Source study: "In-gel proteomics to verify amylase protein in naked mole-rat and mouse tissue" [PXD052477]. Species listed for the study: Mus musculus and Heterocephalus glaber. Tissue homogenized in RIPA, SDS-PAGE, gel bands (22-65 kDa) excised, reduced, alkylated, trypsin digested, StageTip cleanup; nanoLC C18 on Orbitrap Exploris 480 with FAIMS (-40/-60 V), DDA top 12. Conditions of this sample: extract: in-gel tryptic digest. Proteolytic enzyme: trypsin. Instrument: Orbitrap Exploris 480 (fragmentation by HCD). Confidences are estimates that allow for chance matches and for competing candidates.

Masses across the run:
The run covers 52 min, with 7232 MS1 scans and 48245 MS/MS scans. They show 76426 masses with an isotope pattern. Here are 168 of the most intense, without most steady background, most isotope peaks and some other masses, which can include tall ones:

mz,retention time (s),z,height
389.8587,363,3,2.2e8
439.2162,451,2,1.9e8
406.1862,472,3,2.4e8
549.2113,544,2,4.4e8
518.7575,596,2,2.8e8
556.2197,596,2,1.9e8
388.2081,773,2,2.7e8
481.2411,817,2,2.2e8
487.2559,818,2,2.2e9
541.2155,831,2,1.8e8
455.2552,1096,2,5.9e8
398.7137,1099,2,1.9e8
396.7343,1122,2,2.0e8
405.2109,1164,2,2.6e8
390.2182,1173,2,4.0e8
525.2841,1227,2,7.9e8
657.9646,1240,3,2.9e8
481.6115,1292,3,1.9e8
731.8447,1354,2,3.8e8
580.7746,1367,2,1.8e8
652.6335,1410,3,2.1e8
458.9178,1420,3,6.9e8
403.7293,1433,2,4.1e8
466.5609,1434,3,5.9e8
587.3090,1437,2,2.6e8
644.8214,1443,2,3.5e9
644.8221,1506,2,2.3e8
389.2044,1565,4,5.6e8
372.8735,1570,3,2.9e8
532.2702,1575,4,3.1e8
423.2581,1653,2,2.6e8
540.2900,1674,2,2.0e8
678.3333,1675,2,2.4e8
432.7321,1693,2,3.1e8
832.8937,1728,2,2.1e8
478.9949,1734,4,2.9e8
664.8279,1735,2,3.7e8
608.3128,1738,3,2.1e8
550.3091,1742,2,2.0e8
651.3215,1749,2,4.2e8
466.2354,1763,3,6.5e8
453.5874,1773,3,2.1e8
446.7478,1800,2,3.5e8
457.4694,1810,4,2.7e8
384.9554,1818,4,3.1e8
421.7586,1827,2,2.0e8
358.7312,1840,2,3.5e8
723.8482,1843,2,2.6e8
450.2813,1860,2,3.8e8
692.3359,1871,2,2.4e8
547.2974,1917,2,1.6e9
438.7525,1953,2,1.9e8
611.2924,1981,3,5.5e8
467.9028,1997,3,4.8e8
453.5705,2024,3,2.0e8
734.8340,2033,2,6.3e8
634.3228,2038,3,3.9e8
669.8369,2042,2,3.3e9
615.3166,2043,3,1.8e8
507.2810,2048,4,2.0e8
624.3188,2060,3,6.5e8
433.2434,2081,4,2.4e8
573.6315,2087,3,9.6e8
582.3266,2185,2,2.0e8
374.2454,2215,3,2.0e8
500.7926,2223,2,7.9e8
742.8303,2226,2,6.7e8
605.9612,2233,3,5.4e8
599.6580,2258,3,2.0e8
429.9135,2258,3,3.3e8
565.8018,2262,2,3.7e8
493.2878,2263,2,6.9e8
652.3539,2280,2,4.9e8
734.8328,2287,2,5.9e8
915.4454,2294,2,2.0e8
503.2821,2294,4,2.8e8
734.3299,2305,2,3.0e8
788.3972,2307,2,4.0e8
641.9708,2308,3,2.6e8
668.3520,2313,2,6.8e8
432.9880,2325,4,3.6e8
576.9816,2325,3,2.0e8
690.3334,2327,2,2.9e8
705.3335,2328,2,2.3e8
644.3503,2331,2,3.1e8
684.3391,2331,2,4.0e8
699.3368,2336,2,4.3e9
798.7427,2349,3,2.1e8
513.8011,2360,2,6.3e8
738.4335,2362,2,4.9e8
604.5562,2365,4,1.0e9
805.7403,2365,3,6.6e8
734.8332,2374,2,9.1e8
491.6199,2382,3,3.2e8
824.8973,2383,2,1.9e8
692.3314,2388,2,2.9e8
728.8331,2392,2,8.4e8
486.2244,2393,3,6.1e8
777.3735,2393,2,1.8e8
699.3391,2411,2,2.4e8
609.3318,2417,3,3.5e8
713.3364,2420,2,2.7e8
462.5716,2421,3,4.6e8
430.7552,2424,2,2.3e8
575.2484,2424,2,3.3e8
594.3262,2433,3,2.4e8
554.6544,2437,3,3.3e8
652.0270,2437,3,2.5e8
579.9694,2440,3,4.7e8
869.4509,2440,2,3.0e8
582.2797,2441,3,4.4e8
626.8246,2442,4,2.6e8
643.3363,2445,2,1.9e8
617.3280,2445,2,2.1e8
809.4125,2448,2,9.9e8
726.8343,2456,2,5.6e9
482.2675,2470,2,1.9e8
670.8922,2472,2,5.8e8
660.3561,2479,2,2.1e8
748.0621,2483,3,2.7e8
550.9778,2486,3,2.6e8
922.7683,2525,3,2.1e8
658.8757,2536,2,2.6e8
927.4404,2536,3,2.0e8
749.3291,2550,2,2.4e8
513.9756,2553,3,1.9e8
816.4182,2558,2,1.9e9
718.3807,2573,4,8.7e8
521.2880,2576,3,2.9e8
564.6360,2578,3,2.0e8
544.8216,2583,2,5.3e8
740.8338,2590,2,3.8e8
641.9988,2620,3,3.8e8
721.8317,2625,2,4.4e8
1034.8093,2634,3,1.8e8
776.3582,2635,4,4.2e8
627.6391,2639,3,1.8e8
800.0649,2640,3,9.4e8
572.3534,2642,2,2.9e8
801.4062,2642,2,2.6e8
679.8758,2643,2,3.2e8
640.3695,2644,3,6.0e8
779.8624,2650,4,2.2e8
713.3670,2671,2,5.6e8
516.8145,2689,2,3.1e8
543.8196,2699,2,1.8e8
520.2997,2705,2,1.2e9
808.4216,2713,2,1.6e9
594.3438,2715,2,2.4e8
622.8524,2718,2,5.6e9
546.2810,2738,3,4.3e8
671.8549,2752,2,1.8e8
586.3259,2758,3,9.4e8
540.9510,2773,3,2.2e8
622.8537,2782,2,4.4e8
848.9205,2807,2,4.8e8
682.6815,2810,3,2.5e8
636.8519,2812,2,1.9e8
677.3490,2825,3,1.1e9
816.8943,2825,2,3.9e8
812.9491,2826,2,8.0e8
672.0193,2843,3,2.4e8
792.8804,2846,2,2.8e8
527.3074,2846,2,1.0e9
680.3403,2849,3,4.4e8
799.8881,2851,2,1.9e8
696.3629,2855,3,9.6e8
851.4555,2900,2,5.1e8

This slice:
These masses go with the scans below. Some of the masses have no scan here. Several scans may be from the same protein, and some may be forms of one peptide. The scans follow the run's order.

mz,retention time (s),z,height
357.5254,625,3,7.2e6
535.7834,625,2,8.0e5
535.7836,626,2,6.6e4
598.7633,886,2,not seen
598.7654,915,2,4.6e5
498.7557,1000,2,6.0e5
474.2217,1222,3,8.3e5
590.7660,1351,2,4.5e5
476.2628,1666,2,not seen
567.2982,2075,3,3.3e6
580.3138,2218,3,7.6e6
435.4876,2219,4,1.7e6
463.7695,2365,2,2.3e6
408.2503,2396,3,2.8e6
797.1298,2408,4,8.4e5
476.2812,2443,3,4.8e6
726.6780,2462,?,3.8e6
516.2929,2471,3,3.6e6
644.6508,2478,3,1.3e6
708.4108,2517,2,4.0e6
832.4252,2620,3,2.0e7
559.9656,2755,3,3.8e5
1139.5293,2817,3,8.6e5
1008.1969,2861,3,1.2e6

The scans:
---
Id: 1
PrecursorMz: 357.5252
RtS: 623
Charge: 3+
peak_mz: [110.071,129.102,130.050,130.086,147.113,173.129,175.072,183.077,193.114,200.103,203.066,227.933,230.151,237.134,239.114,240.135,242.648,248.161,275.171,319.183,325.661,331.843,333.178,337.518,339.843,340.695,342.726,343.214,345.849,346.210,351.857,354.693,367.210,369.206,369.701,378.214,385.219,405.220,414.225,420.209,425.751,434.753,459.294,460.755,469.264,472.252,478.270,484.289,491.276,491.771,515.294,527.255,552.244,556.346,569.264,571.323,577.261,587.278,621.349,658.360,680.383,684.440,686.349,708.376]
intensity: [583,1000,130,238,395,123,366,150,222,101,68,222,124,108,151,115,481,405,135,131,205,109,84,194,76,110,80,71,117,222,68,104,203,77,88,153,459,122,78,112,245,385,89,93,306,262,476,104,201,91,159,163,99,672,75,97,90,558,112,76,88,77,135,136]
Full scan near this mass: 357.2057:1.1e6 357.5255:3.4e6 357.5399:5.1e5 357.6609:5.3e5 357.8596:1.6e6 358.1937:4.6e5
Peak identities: immonium H (110.07); y1-H2O (129.10); y1-NH3 (130.09); y1 (147.11); a2 (175.07); y3^2 (193.11); b2 (203.07); y2-H2O (230.15); VH internal (237.13); HT internal (239.11); y4^2 (242.65); y2 (248.16); y8^3 (319.18); y3-H2O (367.21); y6-H2O^2 (369.21); y6-NH3^2 (369.70); y6^2 (378.21); y3 (385.22); y7-H2O^2 (425.75); y7^2 (434.75); y8-H2O^2 (469.26); b4 (472.25); y8^2 (478.27); y4 (484.29); b5-H2O (569.26); b5 (587.28); b6 (686.35)
Possible peptides:
* DSIRDVHTK 99%
Protein: 5'-nucleotidase domain-containing protein 3 (Nt5dc3, A0AAX6QVM3, Heterocephalus glaber)
Another precursor seems to contribute: AQGEKPLAGAK (3+, m/z 357.21): b2 (200.10); y3 (275.17); y4 (346.21); y5 (459.29); y6 (556.35); y7 (684.44)

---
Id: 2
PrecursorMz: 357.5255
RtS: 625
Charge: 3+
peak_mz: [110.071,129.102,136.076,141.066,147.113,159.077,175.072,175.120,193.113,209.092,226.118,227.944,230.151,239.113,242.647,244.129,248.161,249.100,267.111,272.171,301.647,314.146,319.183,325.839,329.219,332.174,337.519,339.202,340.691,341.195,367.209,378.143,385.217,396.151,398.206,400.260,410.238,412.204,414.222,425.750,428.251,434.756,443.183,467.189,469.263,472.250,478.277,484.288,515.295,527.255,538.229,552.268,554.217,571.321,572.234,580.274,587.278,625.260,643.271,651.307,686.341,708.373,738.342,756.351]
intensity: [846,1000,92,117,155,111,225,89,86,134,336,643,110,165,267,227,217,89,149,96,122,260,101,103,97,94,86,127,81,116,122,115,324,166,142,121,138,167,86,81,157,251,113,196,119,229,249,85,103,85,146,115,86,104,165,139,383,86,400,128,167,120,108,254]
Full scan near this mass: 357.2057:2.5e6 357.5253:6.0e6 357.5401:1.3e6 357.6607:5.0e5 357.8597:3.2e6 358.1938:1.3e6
Same precursor as scan 1 and at about the same time. Recurring here: that scan's y2, y3, y3^2, y4, y4^2, y7^2, y8^2 and y8^3.
Peak identities: immonium H (110.07); y1-H2O (129.10); y1 (147.11); a2 (175.07); y3^2 (193.11); y2-H2O (230.15); y4^2 (242.65); y2 (248.16); y8^3 (319.18); y3-H2O (367.21); y3 (385.22); b7^2 (412.20); y7-H2O^2 (425.75); y7^2 (434.76); y8-H2O^2 (469.26); b4 (472.25); y8^2 (478.28); y4 (484.29); b5 (587.28); b6 (686.34)
Possible peptides:
* DSIRDVHTK 99%
Protein: 5'-nucleotidase domain-containing protein 3 (Nt5dc3, A0AAX6QVM3, Heterocephalus glaber)

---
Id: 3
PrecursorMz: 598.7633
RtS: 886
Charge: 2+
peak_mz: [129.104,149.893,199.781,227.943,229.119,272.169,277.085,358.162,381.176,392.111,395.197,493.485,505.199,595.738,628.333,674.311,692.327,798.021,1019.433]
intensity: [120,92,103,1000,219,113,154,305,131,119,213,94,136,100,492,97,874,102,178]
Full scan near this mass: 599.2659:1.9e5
Peak identities: y1-H2O (129.10); b2 (229.12); b3 (358.16); DEM(+15.99) internal (392.11); y3 (395.20); b4 (505.20); y6-CH4SO (628.33); y6 (692.33); y9-CH4SO (1019.43)
Possible peptides:
* IDEM(+15.99)PEATM(+15.99)K 90%
Protein: Dematin (HDGF, A0A0P6JDF1, Heterocephalus glaber)

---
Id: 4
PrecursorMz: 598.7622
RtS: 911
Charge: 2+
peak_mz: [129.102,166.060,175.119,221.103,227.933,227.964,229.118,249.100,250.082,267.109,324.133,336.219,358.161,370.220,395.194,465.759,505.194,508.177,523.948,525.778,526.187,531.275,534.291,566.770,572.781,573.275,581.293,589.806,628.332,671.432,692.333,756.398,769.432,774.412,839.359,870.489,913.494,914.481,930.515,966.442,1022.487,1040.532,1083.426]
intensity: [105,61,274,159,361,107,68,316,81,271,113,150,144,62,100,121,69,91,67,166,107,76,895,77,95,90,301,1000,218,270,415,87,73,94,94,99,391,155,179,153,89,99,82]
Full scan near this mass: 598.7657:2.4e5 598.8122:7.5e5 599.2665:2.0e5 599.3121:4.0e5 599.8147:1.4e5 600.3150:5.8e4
The same precursor as scan 3 and at about the same time. Recurring here: scan 3's b2, b3, b4, y3 and y6.
Peak identities: y1-H2O (129.10); b2 (229.12); b3 (358.16); y3 (395.19); b4 (505.19); y5-CH4SO (531.28); y6-CH4SO (628.33); y6 (692.33); y7 (839.36); y9 (1083.43)
Possible peptides:
* IDEM(+15.99)PEATM(+15.99)K 90%
Protein: Dematin (HDGF, A0A0P6JDF1, Heterocephalus glaber)

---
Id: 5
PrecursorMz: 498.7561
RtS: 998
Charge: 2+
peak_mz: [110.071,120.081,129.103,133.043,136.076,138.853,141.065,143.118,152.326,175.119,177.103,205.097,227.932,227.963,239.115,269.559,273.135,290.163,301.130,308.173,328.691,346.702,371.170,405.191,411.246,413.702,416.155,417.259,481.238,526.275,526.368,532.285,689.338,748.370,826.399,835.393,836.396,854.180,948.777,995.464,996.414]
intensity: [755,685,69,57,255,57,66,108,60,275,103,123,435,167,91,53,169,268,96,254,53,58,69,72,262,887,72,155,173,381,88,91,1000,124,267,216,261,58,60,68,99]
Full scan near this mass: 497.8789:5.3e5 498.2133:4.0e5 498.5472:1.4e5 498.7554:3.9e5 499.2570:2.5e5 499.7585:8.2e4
Peak identities: immonium H (110.07); immonium Y (136.08); a2 (143.12); y1 (175.12); HY-CO internal (273.14); b3-H2O (290.16); HY internal (301.13); b3 (308.17); y6-NH3^2 (405.19); y3 (411.25); y6^2 (413.70); HYD internal (416.16); y4 (526.28); y5 (689.34); y6 (826.40)
Possible peptides:
* GLHYDVHR 99%
Protein: 5'-nucleotidase domain-containing protein 3 (Nt5dc3, A0AAX6QVM3, Heterocephalus glaber)

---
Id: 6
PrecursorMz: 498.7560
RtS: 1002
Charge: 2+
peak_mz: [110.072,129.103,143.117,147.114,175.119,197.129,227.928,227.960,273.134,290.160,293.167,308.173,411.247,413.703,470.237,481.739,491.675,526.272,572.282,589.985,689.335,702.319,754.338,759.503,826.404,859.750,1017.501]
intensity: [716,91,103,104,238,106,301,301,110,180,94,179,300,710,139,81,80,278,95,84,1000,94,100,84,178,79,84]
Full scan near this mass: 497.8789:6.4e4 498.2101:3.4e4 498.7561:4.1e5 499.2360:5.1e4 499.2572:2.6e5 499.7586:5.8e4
The same precursor as scan 5 and at about the same time. The peaks in common include that scan's b3, y1, y3, y4, y5, y6 and y6^2.
Peak identities: immonium H (110.07); a2 (143.12); y1 (175.12); b3-H2O (290.16); b3 (308.17); y3 (411.25); y6^2 (413.70); y7^2 (470.24); y4 (526.27); y5 (689.34); y6 (826.40)
Possible peptides:
* GLHYDVHR 99%
Protein: 5'-nucleotidase domain-containing protein 3 (Nt5dc3, A0AAX6QVM3, Heterocephalus glaber)

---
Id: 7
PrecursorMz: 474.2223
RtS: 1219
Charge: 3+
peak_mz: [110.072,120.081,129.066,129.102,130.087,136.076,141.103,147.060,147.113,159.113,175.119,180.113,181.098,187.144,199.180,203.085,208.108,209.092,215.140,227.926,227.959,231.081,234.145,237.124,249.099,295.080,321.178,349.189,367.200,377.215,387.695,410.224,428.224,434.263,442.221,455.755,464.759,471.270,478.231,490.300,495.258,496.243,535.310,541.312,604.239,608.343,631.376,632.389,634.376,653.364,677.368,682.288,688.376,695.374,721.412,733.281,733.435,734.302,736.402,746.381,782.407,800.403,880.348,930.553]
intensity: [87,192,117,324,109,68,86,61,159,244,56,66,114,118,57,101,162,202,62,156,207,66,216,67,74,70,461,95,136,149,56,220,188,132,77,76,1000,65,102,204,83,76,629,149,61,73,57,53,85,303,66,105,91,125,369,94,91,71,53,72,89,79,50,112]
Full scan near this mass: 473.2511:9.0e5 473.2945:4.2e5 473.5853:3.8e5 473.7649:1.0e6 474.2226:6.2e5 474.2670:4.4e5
Peak identities: immonium H (110.07); immonium F (120.08); y1-H2O (129.10); y1-NH3 (130.09); y1 (147.11); y2 (234.15); y4 (428.22); y8^2 (496.24); y5 (541.31); b5 (604.24); y6 (688.38); b6 (733.28); y7-NH3 (800.40); b7 (880.35)
Possible peptides:
* KGDEC(+71.04)EFLGHSK 85%
Protein: Elongation factor Tu (TUFM, A0A0P6J1F3, Heterocephalus glaber)

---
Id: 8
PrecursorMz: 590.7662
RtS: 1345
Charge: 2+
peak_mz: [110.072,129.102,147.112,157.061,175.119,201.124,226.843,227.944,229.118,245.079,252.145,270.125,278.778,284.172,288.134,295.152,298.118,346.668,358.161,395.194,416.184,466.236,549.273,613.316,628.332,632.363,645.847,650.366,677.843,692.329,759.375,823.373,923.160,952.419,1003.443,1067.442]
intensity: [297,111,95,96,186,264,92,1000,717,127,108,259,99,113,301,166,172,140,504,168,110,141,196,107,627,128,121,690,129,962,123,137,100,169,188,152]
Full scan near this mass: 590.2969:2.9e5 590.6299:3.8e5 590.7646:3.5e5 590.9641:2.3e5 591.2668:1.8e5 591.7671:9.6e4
Against scan 4, this peptide measures about 15.99 Da lighter. The peaks in common include that scan's b2, b3, y3 and y6. Shifted by that mass: scan 4's y7 to 823.37, y9 to 1067.44.
Peak identities: y1-H2O (129.10); y1 (147.11); a2 (201.12); b2 (229.12); y6^2 (346.67); b3 (358.16); y3 (395.19); y4 (466.24); y6-CH4SO (628.33); y6 (692.33); y7-CH4SO (759.38); y7 (823.37); y8 (952.42); y9-CH4SO (1003.44); y9 (1067.44)
Possible peptides:
* IDEMPEATM(+15.99)K 99%
Protein: Dematin (HDGF, A0A0P6JDF1, Heterocephalus glaber)

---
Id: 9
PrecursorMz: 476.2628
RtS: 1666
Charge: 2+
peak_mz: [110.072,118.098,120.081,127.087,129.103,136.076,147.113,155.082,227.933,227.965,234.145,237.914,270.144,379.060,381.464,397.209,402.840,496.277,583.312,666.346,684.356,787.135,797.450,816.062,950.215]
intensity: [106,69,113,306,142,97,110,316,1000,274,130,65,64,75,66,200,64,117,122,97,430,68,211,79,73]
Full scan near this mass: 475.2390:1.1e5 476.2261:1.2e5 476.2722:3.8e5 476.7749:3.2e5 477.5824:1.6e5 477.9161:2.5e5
Peak identities: a2 (127.09); y1-H2O (129.10); immonium Y (136.08); y1 (147.11); b2 (155.08); y2 (234.15); y3 (397.21); y4 (496.28); y5 (583.31); y6-H2O (666.35); y6 (684.36); y7 (797.45)
Possible peptides:
* GPLTSVYSK 99%
Protein: SLAM family member 5-like (LOC101720789, A0AAX6QDM6, Heterocephalus glaber)

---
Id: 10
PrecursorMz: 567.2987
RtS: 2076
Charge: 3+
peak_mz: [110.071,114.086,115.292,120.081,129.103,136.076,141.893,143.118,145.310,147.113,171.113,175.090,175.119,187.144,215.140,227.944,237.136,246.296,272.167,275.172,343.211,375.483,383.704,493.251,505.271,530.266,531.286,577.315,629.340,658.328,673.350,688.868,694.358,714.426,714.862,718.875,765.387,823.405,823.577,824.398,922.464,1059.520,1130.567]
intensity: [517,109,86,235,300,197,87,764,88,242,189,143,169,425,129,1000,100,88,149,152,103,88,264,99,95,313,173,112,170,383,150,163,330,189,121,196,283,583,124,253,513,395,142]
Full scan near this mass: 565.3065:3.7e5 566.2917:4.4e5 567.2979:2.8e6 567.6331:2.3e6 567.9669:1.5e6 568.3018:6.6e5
Peak identities: immonium H (110.07); immonium Y (136.08); a2 (143.12); b2 (171.11); y1 (175.12); IT-CO internal (187.14); IT internal (215.14); HV internal (237.14); y3 (343.21); y9^2 (530.27); y5 (531.29); y12^2 (658.33); y6 (694.36); y13^2 (714.86); b14-H2O^2 (718.88); y14^2 (765.39); y7 (823.41); y8 (922.46); y9 (1059.52); y10 (1130.57)
Possible peptides:
* GITINAAHVEYSTPAR 99%
Protein: Elongation factor Tu (TUFM, A0A0P6J1F3, Heterocephalus glaber)

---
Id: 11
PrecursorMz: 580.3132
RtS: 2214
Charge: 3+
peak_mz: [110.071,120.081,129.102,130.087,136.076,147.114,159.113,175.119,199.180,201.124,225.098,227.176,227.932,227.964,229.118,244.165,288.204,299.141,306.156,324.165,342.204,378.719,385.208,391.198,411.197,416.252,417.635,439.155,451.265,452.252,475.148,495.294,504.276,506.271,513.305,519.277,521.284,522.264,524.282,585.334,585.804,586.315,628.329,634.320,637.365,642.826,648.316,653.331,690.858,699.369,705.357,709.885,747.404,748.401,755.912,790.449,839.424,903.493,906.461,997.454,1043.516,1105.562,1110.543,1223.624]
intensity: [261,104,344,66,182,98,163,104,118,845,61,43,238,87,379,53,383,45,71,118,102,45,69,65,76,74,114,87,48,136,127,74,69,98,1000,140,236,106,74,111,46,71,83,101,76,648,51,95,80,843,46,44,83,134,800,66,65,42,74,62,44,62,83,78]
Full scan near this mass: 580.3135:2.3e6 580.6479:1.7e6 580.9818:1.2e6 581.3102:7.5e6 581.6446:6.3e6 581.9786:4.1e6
Peak identities: immonium H (110.07); immonium Y (136.08); y1 (175.12); LL-CO internal (199.18); a2 (201.12); LL internal (227.18); b2 (229.12); y2 (288.20); b3 (342.20); y12^3 (504.28); y8^2 (521.28); y5 (585.33); y9^2 (585.80); y10-NH3^2 (634.32); y10^2 (642.83); b11-NH3^2 (653.33); y11-NH3^2 (690.86); y11^2 (699.37); y12-NH3^2 (747.40); y6 (748.40); y12^2 (755.91)
Possible peptides:
* DLLINEHRYPAEIR 99%
Protein: 5'-nucleotidase domain-containing protein 3 (Nt5dc3, A0AAX6QVM3, Heterocephalus glaber)
Another precursor seems to contribute: SVHSLISDFKDPPTAK (3+, m/z 581.31): y1 (147.11); b3 (324.17); b4 (411.20); y4 (416.25); y5 (513.31); b5 (524.28); y6 (628.33); b6 (637.37); b8 (839.42); y8 (903.49)

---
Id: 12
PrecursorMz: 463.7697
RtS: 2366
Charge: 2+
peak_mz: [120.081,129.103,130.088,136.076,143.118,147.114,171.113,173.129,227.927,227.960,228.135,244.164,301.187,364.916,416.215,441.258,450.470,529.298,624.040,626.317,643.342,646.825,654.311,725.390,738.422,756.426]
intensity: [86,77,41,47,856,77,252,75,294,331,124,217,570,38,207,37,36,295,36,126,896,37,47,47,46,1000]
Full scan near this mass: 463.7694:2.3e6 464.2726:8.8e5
Peak identities: y1-H2O (129.10); y1-NH3 (130.09); a2 (143.12); y1 (147.11); b2 (171.11); LN internal (228.14); y2 (244.16); y3 (301.19); y4 (416.22); y5 (529.30); y6-NH3 (626.32); y6 (643.34); y7-H2O (738.42); y7 (756.43)
Possible peptides:
* GLLNLDGPK 99%
Protein: Cytochrome P450 4X1 (CYP4X1, A0A0P6K451, Heterocephalus glaber)

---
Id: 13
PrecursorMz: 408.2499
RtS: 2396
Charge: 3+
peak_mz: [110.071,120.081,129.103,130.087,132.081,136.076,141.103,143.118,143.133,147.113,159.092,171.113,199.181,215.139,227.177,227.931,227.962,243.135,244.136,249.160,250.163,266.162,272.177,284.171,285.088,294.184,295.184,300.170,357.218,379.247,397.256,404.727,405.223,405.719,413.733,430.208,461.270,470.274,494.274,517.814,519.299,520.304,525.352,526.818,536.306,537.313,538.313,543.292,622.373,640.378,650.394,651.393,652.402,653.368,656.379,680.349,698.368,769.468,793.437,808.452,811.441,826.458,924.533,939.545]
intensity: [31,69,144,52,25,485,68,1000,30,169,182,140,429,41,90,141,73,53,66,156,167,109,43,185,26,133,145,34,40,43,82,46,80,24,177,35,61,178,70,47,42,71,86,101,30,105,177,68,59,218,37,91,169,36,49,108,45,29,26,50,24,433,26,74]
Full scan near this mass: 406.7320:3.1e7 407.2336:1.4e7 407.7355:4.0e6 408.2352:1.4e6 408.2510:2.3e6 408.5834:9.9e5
Peak identities: immonium H (110.07); y1-H2O (129.10); y1-NH3 (130.09); a2 (143.12); y1 (147.11); immonium W (159.09); b2 (171.11); IL-CO internal (199.18); IL internal (227.18); y2-H2O (266.16); LW-CO internal (272.18); y2 (284.17); LW internal (300.17); y3-H2O (379.25); y3 (397.26); y6-H2O^2 (404.73); y6-NH3^2 (405.22); y6^2 (413.73); WDK internal (430.21); y7-H2O^2 (461.27); y7^2 (470.27); DKIH internal (494.27); y8-H2O^2 (517.81); y4 (525.35); y8^2 (526.82); LWDK internal (543.29); y5-H2O (622.37); y5 (640.38); y6-H2O (808.45); y6 (826.46); y7 (939.55)
Possible peptides:
* GILLWDKIHK 99%
Protein: 5'-nucleotidase domain-containing protein 3 (Nt5dc3, A0AAX6QVM3, Heterocephalus glaber)

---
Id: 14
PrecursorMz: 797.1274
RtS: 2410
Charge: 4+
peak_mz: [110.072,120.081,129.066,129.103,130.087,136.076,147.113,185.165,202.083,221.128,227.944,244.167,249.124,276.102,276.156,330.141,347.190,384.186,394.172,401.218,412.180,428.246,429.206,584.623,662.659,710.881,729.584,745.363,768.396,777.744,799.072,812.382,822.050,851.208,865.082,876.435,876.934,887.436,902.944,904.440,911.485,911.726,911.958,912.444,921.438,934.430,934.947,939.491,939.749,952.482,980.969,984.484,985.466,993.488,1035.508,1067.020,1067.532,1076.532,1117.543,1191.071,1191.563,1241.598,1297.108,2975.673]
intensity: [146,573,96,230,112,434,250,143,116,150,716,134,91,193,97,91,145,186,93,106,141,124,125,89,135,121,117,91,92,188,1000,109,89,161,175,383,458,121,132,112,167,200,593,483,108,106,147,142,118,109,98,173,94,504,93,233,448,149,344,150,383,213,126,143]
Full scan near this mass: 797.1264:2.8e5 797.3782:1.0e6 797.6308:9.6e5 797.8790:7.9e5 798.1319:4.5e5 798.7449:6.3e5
Peak identities: immonium F (120.08); b2 (129.07); y1-H2O (129.10); y1-NH3 (130.09); immonium Y (136.08); y1 (147.11); SN internal (202.08); TF-CO internal (221.13); TF internal (249.12); M(+15.99)Q internal (276.10); y2 (276.16); b4 (330.14); y3 (347.19); a5 (401.22); b5-NH3 (412.18); y4-H2O (428.25); b5 (429.21); y15^3 (584.62); y17^3 (662.66); y12^2 (710.88); y19^3 (745.36); y13^2 (768.40); y15^2 (876.44); y15^2+i (876.93); y16-H2O^2 (902.94); y16^2 (911.96); y17-H2O^2 (984.48); y17^2 (993.49); y18^2 (1067.02); y19^2 (1117.54); y20^2 (1191.07); y20^2+i (1191.56); y21^2 (1241.60); y22-NH3^2 (1297.11)
Possible peptides:
* AGSNVM(+15.99)QTFTFYASEDKLENRGNYVAEK 99%
Protein: Betaine--homocysteine S-methyltransferase 1 (BHMT, A0A0N8EUD2, Heterocephalus glaber)

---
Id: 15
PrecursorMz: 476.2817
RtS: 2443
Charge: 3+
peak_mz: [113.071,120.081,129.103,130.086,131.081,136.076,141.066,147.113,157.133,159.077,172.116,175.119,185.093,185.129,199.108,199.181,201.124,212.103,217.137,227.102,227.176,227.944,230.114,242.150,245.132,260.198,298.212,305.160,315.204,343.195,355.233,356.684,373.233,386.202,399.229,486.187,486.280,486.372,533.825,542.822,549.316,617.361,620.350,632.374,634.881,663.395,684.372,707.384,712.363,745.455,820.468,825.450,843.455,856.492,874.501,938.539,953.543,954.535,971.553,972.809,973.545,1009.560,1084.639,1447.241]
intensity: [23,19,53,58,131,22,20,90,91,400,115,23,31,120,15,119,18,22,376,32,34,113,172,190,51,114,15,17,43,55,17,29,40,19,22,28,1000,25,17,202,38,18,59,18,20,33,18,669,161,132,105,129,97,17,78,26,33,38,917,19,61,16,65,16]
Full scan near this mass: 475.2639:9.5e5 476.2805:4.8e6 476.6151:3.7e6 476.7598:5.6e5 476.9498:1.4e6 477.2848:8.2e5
Peak identities: y1-H2O (129.10); y1-NH3 (130.09); a2 (131.08); b2-H2O (141.07); y1 (147.11); AI-CO internal (157.13); b2 (159.08); AI internal (185.13); PE-CO internal (199.11); II-CO internal (199.18); b3-H2O (212.10); PE internal (227.10); II internal (227.18); b3 (230.11); GAI internal (242.15); y2 (260.20); AII internal (298.21); a4 (315.20); b4 (343.20); GAII internal (355.23); y6^2 (373.23); y8^2 (486.28); y9^2 (542.82); y5 (632.37); y11^2 (634.88); y12^2 (663.40); PELRSE internal (712.36); y6 (745.46); y7-H2O (856.49); y7 (874.50); y8-H2O (953.54); y8-NH3 (954.54); y8 (971.55); y9 (1084.64)
Possible peptides:
* TGAIIPELRSELK 99%
Protein: 5'-nucleotidase domain-containing protein 3 (Nt5dc3, A0AAX6QVM3, Heterocephalus glaber)

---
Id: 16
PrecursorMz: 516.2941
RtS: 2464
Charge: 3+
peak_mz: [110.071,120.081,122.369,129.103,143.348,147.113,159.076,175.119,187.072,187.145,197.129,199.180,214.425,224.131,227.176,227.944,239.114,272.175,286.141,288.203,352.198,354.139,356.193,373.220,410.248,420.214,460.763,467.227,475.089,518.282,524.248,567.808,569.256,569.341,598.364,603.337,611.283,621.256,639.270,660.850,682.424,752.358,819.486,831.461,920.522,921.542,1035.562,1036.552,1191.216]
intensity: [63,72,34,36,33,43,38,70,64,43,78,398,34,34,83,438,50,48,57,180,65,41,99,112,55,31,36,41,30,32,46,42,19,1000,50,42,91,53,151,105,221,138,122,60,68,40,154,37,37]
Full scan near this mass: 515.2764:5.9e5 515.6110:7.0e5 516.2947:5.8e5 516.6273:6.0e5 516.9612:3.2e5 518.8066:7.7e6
Peak identities: immonium H (110.07); DA-CO internal (159.08); y1 (175.12); DA internal (187.07); PV internal (197.13); a2 (199.18); b2 (227.18); TH internal (239.11); DAV internal (286.14); THI internal (352.20); DTH internal (354.14); y3-NH3 (356.19); y3 (373.22); y7^2 (410.25); y8^2 (460.76); DTHI internal (467.23); y9^2 (518.28); y10^2 (567.81); y5 (569.34); y11^2 (603.34); y12^2 (660.85); y6 (682.42); y7 (819.49); y8 (920.52); y9 (1035.56)
Possible peptides:
* LLDAVDTHIPVPTR 99%
Protein: Elongation factor Tu (TUFM, A0A0P6J1F3, Heterocephalus glaber)

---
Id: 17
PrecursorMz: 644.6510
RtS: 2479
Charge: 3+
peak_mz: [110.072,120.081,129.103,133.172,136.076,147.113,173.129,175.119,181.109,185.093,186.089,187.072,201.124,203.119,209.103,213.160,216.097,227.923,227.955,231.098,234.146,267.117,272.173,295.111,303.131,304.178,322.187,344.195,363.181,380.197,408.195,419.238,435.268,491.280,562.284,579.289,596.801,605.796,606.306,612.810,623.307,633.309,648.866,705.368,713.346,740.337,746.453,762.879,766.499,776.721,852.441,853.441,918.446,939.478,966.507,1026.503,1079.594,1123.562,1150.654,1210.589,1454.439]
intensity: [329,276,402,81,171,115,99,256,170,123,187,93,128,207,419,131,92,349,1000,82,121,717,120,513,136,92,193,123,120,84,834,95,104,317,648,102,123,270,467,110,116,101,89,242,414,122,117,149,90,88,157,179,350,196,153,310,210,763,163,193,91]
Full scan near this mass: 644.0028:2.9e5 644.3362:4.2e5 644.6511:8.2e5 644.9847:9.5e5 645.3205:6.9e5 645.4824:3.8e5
Peak identities: immonium F (120.08); VT-CO internal (173.13); y1 (175.12); SP internal (185.09); VT internal (201.12); LV internal (213.16); TN internal (216.10); a2 (267.12); b2 (295.11); TNS internal (303.13); b3-CH4SO (344.20); y3 (363.18); a3 (380.20); b3 (408.20); y4 (491.28); y10^2 (562.28); y11-H2O^2 (596.80); y11^2 (605.80); y5 (606.31); y6 (705.37); y13^2 (713.35); y14^2 (762.88); y7 (852.44); y8 (939.48); y9 (1026.50); y10 (1123.56); y11 (1210.59)
Possible peptides:
* M(+15.99)FLVTNSPSSFVDKGMR 99%
Protein: 5'-nucleotidase domain-containing protein 3 (Nt5dc3, A0AAX6QVM3, Heterocephalus glaber)

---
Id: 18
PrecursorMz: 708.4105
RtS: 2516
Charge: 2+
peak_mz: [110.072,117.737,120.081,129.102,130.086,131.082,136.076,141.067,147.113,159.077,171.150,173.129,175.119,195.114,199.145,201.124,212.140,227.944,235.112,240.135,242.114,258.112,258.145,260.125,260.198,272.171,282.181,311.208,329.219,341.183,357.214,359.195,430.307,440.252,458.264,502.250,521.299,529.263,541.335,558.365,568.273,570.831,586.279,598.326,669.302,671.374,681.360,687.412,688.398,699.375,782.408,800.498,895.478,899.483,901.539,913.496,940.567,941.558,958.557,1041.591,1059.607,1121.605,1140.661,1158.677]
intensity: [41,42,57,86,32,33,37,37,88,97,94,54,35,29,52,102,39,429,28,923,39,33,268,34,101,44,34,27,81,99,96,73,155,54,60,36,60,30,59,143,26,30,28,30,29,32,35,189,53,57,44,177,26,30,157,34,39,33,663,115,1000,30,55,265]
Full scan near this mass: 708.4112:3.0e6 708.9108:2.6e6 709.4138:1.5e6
Peak identities: y1-H2O (129.10); y1-NH3 (130.09); a2 (131.08); b2-H2O (141.07); y1 (147.11); b2 (159.08); VV-CO internal (171.15); TV-CO internal (173.13); VV internal (199.15); TV internal (201.12); b3-H2O (240.14); TGT-H2O internal (242.11); EQ internal (258.11); b3 (258.15); TGT internal (260.13); y2 (260.20); a4 (329.22); b4 (357.21); VTGT internal (359.20); y4 (430.31); b5-H2O (440.25); b5 (458.26); y10-H2O^2 (521.30); y5-NH3 (541.34); y5 (558.37); y11-H2O^2 (570.83); b7-H2O (598.33); y6 (687.41); y7 (800.50); y8 (901.54); y9 (958.56); y10-H2O (1041.59); y10 (1059.61); y11-H2O (1140.66); y11 (1158.68)
Possible peptides:
* GTVVTGTLEQGILK 99%
Protein: Elongation factor Tu (TUFM, A0A0P6J1F3, Heterocephalus glaber)

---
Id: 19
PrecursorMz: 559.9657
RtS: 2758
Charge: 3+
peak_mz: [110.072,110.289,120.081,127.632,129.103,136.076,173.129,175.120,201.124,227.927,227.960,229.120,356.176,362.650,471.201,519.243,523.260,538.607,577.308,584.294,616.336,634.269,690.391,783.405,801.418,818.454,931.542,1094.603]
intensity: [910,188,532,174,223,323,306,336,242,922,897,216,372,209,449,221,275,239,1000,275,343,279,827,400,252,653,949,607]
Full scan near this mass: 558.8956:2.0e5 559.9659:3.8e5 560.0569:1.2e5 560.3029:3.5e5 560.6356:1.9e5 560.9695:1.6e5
Peak identities: immonium H (110.07); immonium F (120.08); immonium Y (136.08); y1 (175.12); a2 (201.12); b2 (229.12); AFH internal (356.18); DAFH internal (471.20); y5 (577.31); b5 (584.29); y10^2 (616.34); y6 (690.39); y7-NH3 (801.42); y7 (818.45); y8 (931.54); y9 (1094.60)
Possible peptides:
* IDAFHYIQLGT(-18.01)VYR 85%
Protein: 5'-nucleotidase domain-containing protein 3 (Nt5dc3, A0AAX6QVM3, Heterocephalus glaber)

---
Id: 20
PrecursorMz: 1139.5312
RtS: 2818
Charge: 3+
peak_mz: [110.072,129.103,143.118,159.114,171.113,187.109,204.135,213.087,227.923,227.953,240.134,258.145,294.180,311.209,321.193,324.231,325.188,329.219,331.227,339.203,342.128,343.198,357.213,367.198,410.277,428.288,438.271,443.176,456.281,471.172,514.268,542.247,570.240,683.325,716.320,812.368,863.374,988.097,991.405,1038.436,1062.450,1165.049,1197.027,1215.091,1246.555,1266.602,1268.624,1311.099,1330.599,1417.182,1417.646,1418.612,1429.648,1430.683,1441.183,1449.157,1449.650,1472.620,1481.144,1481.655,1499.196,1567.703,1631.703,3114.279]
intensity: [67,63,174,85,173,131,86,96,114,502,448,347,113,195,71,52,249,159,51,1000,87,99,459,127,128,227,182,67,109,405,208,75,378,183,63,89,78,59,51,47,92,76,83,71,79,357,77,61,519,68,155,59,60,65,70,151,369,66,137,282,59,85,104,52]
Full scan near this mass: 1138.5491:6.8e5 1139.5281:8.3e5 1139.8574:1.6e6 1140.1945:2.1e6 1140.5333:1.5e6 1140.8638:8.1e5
Peak identities: immonium H (110.07); y1-H2O (129.10); a2 (143.12); b2 (171.11); y2-NH3 (187.11); y2 (204.14); PD internal (213.09); b3-H2O (240.13); b3 (258.15); a4 (329.22); b4-H2O (339.20); PDE internal (342.13); b4 (357.21); y3 (367.20); a5 (428.29); b5-H2O (438.27); b5 (456.28); PDEE internal (471.17); y4 (514.27); PDEEV internal (570.24); PDEEVI internal (683.33); y6 (716.32); y7 (863.37); y8 (991.41); y11-CH4SO (1266.60); y11 (1330.60); y12 (1429.65); y25-NH3^2 (1472.62); y25^2 (1481.14); y25^2+i (1481.66)
Possible peptides:
* GLSVVPDEEVIEM(+15.99)YEGSHVPLEQM(+15.99)SDFYGK 90%
Protein: 5'-nucleotidase domain-containing protein 3 (Nt5dc3, A0AAX6QVM3, Heterocephalus glaber)

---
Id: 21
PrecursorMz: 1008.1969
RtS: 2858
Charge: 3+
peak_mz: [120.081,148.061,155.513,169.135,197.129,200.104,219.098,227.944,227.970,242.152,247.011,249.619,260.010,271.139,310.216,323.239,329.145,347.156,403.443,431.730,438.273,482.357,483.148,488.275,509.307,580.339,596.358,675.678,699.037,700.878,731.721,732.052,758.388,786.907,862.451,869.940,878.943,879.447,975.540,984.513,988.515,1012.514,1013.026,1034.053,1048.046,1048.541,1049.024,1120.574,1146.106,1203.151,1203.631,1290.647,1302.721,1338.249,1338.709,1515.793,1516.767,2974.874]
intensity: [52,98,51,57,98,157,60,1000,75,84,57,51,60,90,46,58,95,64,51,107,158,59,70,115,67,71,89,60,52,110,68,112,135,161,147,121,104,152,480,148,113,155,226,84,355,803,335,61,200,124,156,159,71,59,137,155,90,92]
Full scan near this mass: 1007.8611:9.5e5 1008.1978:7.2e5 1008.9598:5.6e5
Peak identities: y1 (148.06); y2 (219.10); LGA internal (242.15); QAA internal (271.14); PVL internal (310.22); y3-H2O (329.15); y3 (347.16); b7^2 (431.73); PVLQ internal (438.27); b8^2 (488.28); PVLQA internal (509.31); b5 (596.36); b12^2 (700.88); b13^2 (758.39); b14^2 (786.91); b7 (862.45); b16-H2O^2 (869.94); b16^2 (878.94); b16^2+i (879.45); b8 (975.54); b19^2 (1012.51); b20^2 (1048.05); b20^2+i (1048.54); b22^2 (1146.11); b13 (1515.79)
Possible peptides:
* RTPLQHELPAWADGPSPLGAPVLQAAQAE with an M+2 precursor 90%
Protein: 5'-nucleotidase domain-containing protein 3 (Nt5dc3, A0AAX6QVM3, Heterocephalus glaber)

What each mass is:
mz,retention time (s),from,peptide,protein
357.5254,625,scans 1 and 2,DSIRDVHTK,Nt5dc3
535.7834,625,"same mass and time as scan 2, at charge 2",DSIRDVHTK,Nt5dc3
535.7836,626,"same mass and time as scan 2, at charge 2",DSIRDVHTK,Nt5dc3
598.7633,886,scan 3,IDEM(+15.99)PEATM(+15.99)K,HDGF
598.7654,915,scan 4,IDEM(+15.99)PEATM(+15.99)K,HDGF
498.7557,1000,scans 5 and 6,GLHYDVHR,Nt5dc3
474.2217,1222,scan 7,KGDEC(+71.04)EFLGHSK,TUFM
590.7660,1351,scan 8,IDEMPEATM(+15.99)K,HDGF
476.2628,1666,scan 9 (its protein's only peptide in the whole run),GPLTSVYSK,SLAM family member 5-like (A0AAX6QDM6) (rests on one peptide)
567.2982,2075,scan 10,GITINAAHVEYSTPAR,TUFM
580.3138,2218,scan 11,DLLINEHRYPAEIR,Nt5dc3
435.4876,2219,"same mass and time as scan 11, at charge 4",DLLINEHRYPAEIR,Nt5dc3
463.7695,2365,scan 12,GLLNLDGPK,CYP4X1
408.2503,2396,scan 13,GILLWDKIHK,Nt5dc3
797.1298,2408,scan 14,AGSNVM(+15.99)QTFTFYASEDKLENRGNYVAEK,BHMT
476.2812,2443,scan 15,TGAIIPELRSELK,Nt5dc3
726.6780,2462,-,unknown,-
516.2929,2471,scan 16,LLDAVDTHIPVPTR,TUFM
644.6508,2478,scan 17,M(+15.99)FLVTNSPSSFVDKGMR,Nt5dc3
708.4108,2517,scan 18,GTVVTGTLEQGILK,TUFM
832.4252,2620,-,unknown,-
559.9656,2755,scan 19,IDAFHYIQLGT(-18.01)VYR,Nt5dc3
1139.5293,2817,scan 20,GLSVVPDEEVIEM(+15.99)YEGSHVPLEQM(+15.99)SDFYGK,Nt5dc3
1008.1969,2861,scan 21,RTPLQHELPAWADGPSPLGAPVLQAAQAE with an M+2 precursor,Nt5dc3

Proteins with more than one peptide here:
- Scans 1, 2, 5, 6, 11, 13, 15, 17, 19, 20 and 21: 9 peptides of 5'-nucleotidase domain-containing protein 3 (Nt5dc3, A0AAX6QVM3, Heterocephalus glaber). These scans cover residues 49-62, 74-81, 87-130, 177-185, 220-236, 274-283, 331-343 and 445-473 of its 473 residues.
- Scans 7, 10, 16 and 18: 4 peptides of Elongation factor Tu (TUFM, A0A0P6J1F3, Heterocephalus glaber). These scans cover residues 105-120, 239-252 and 272-297 of its 452 residues.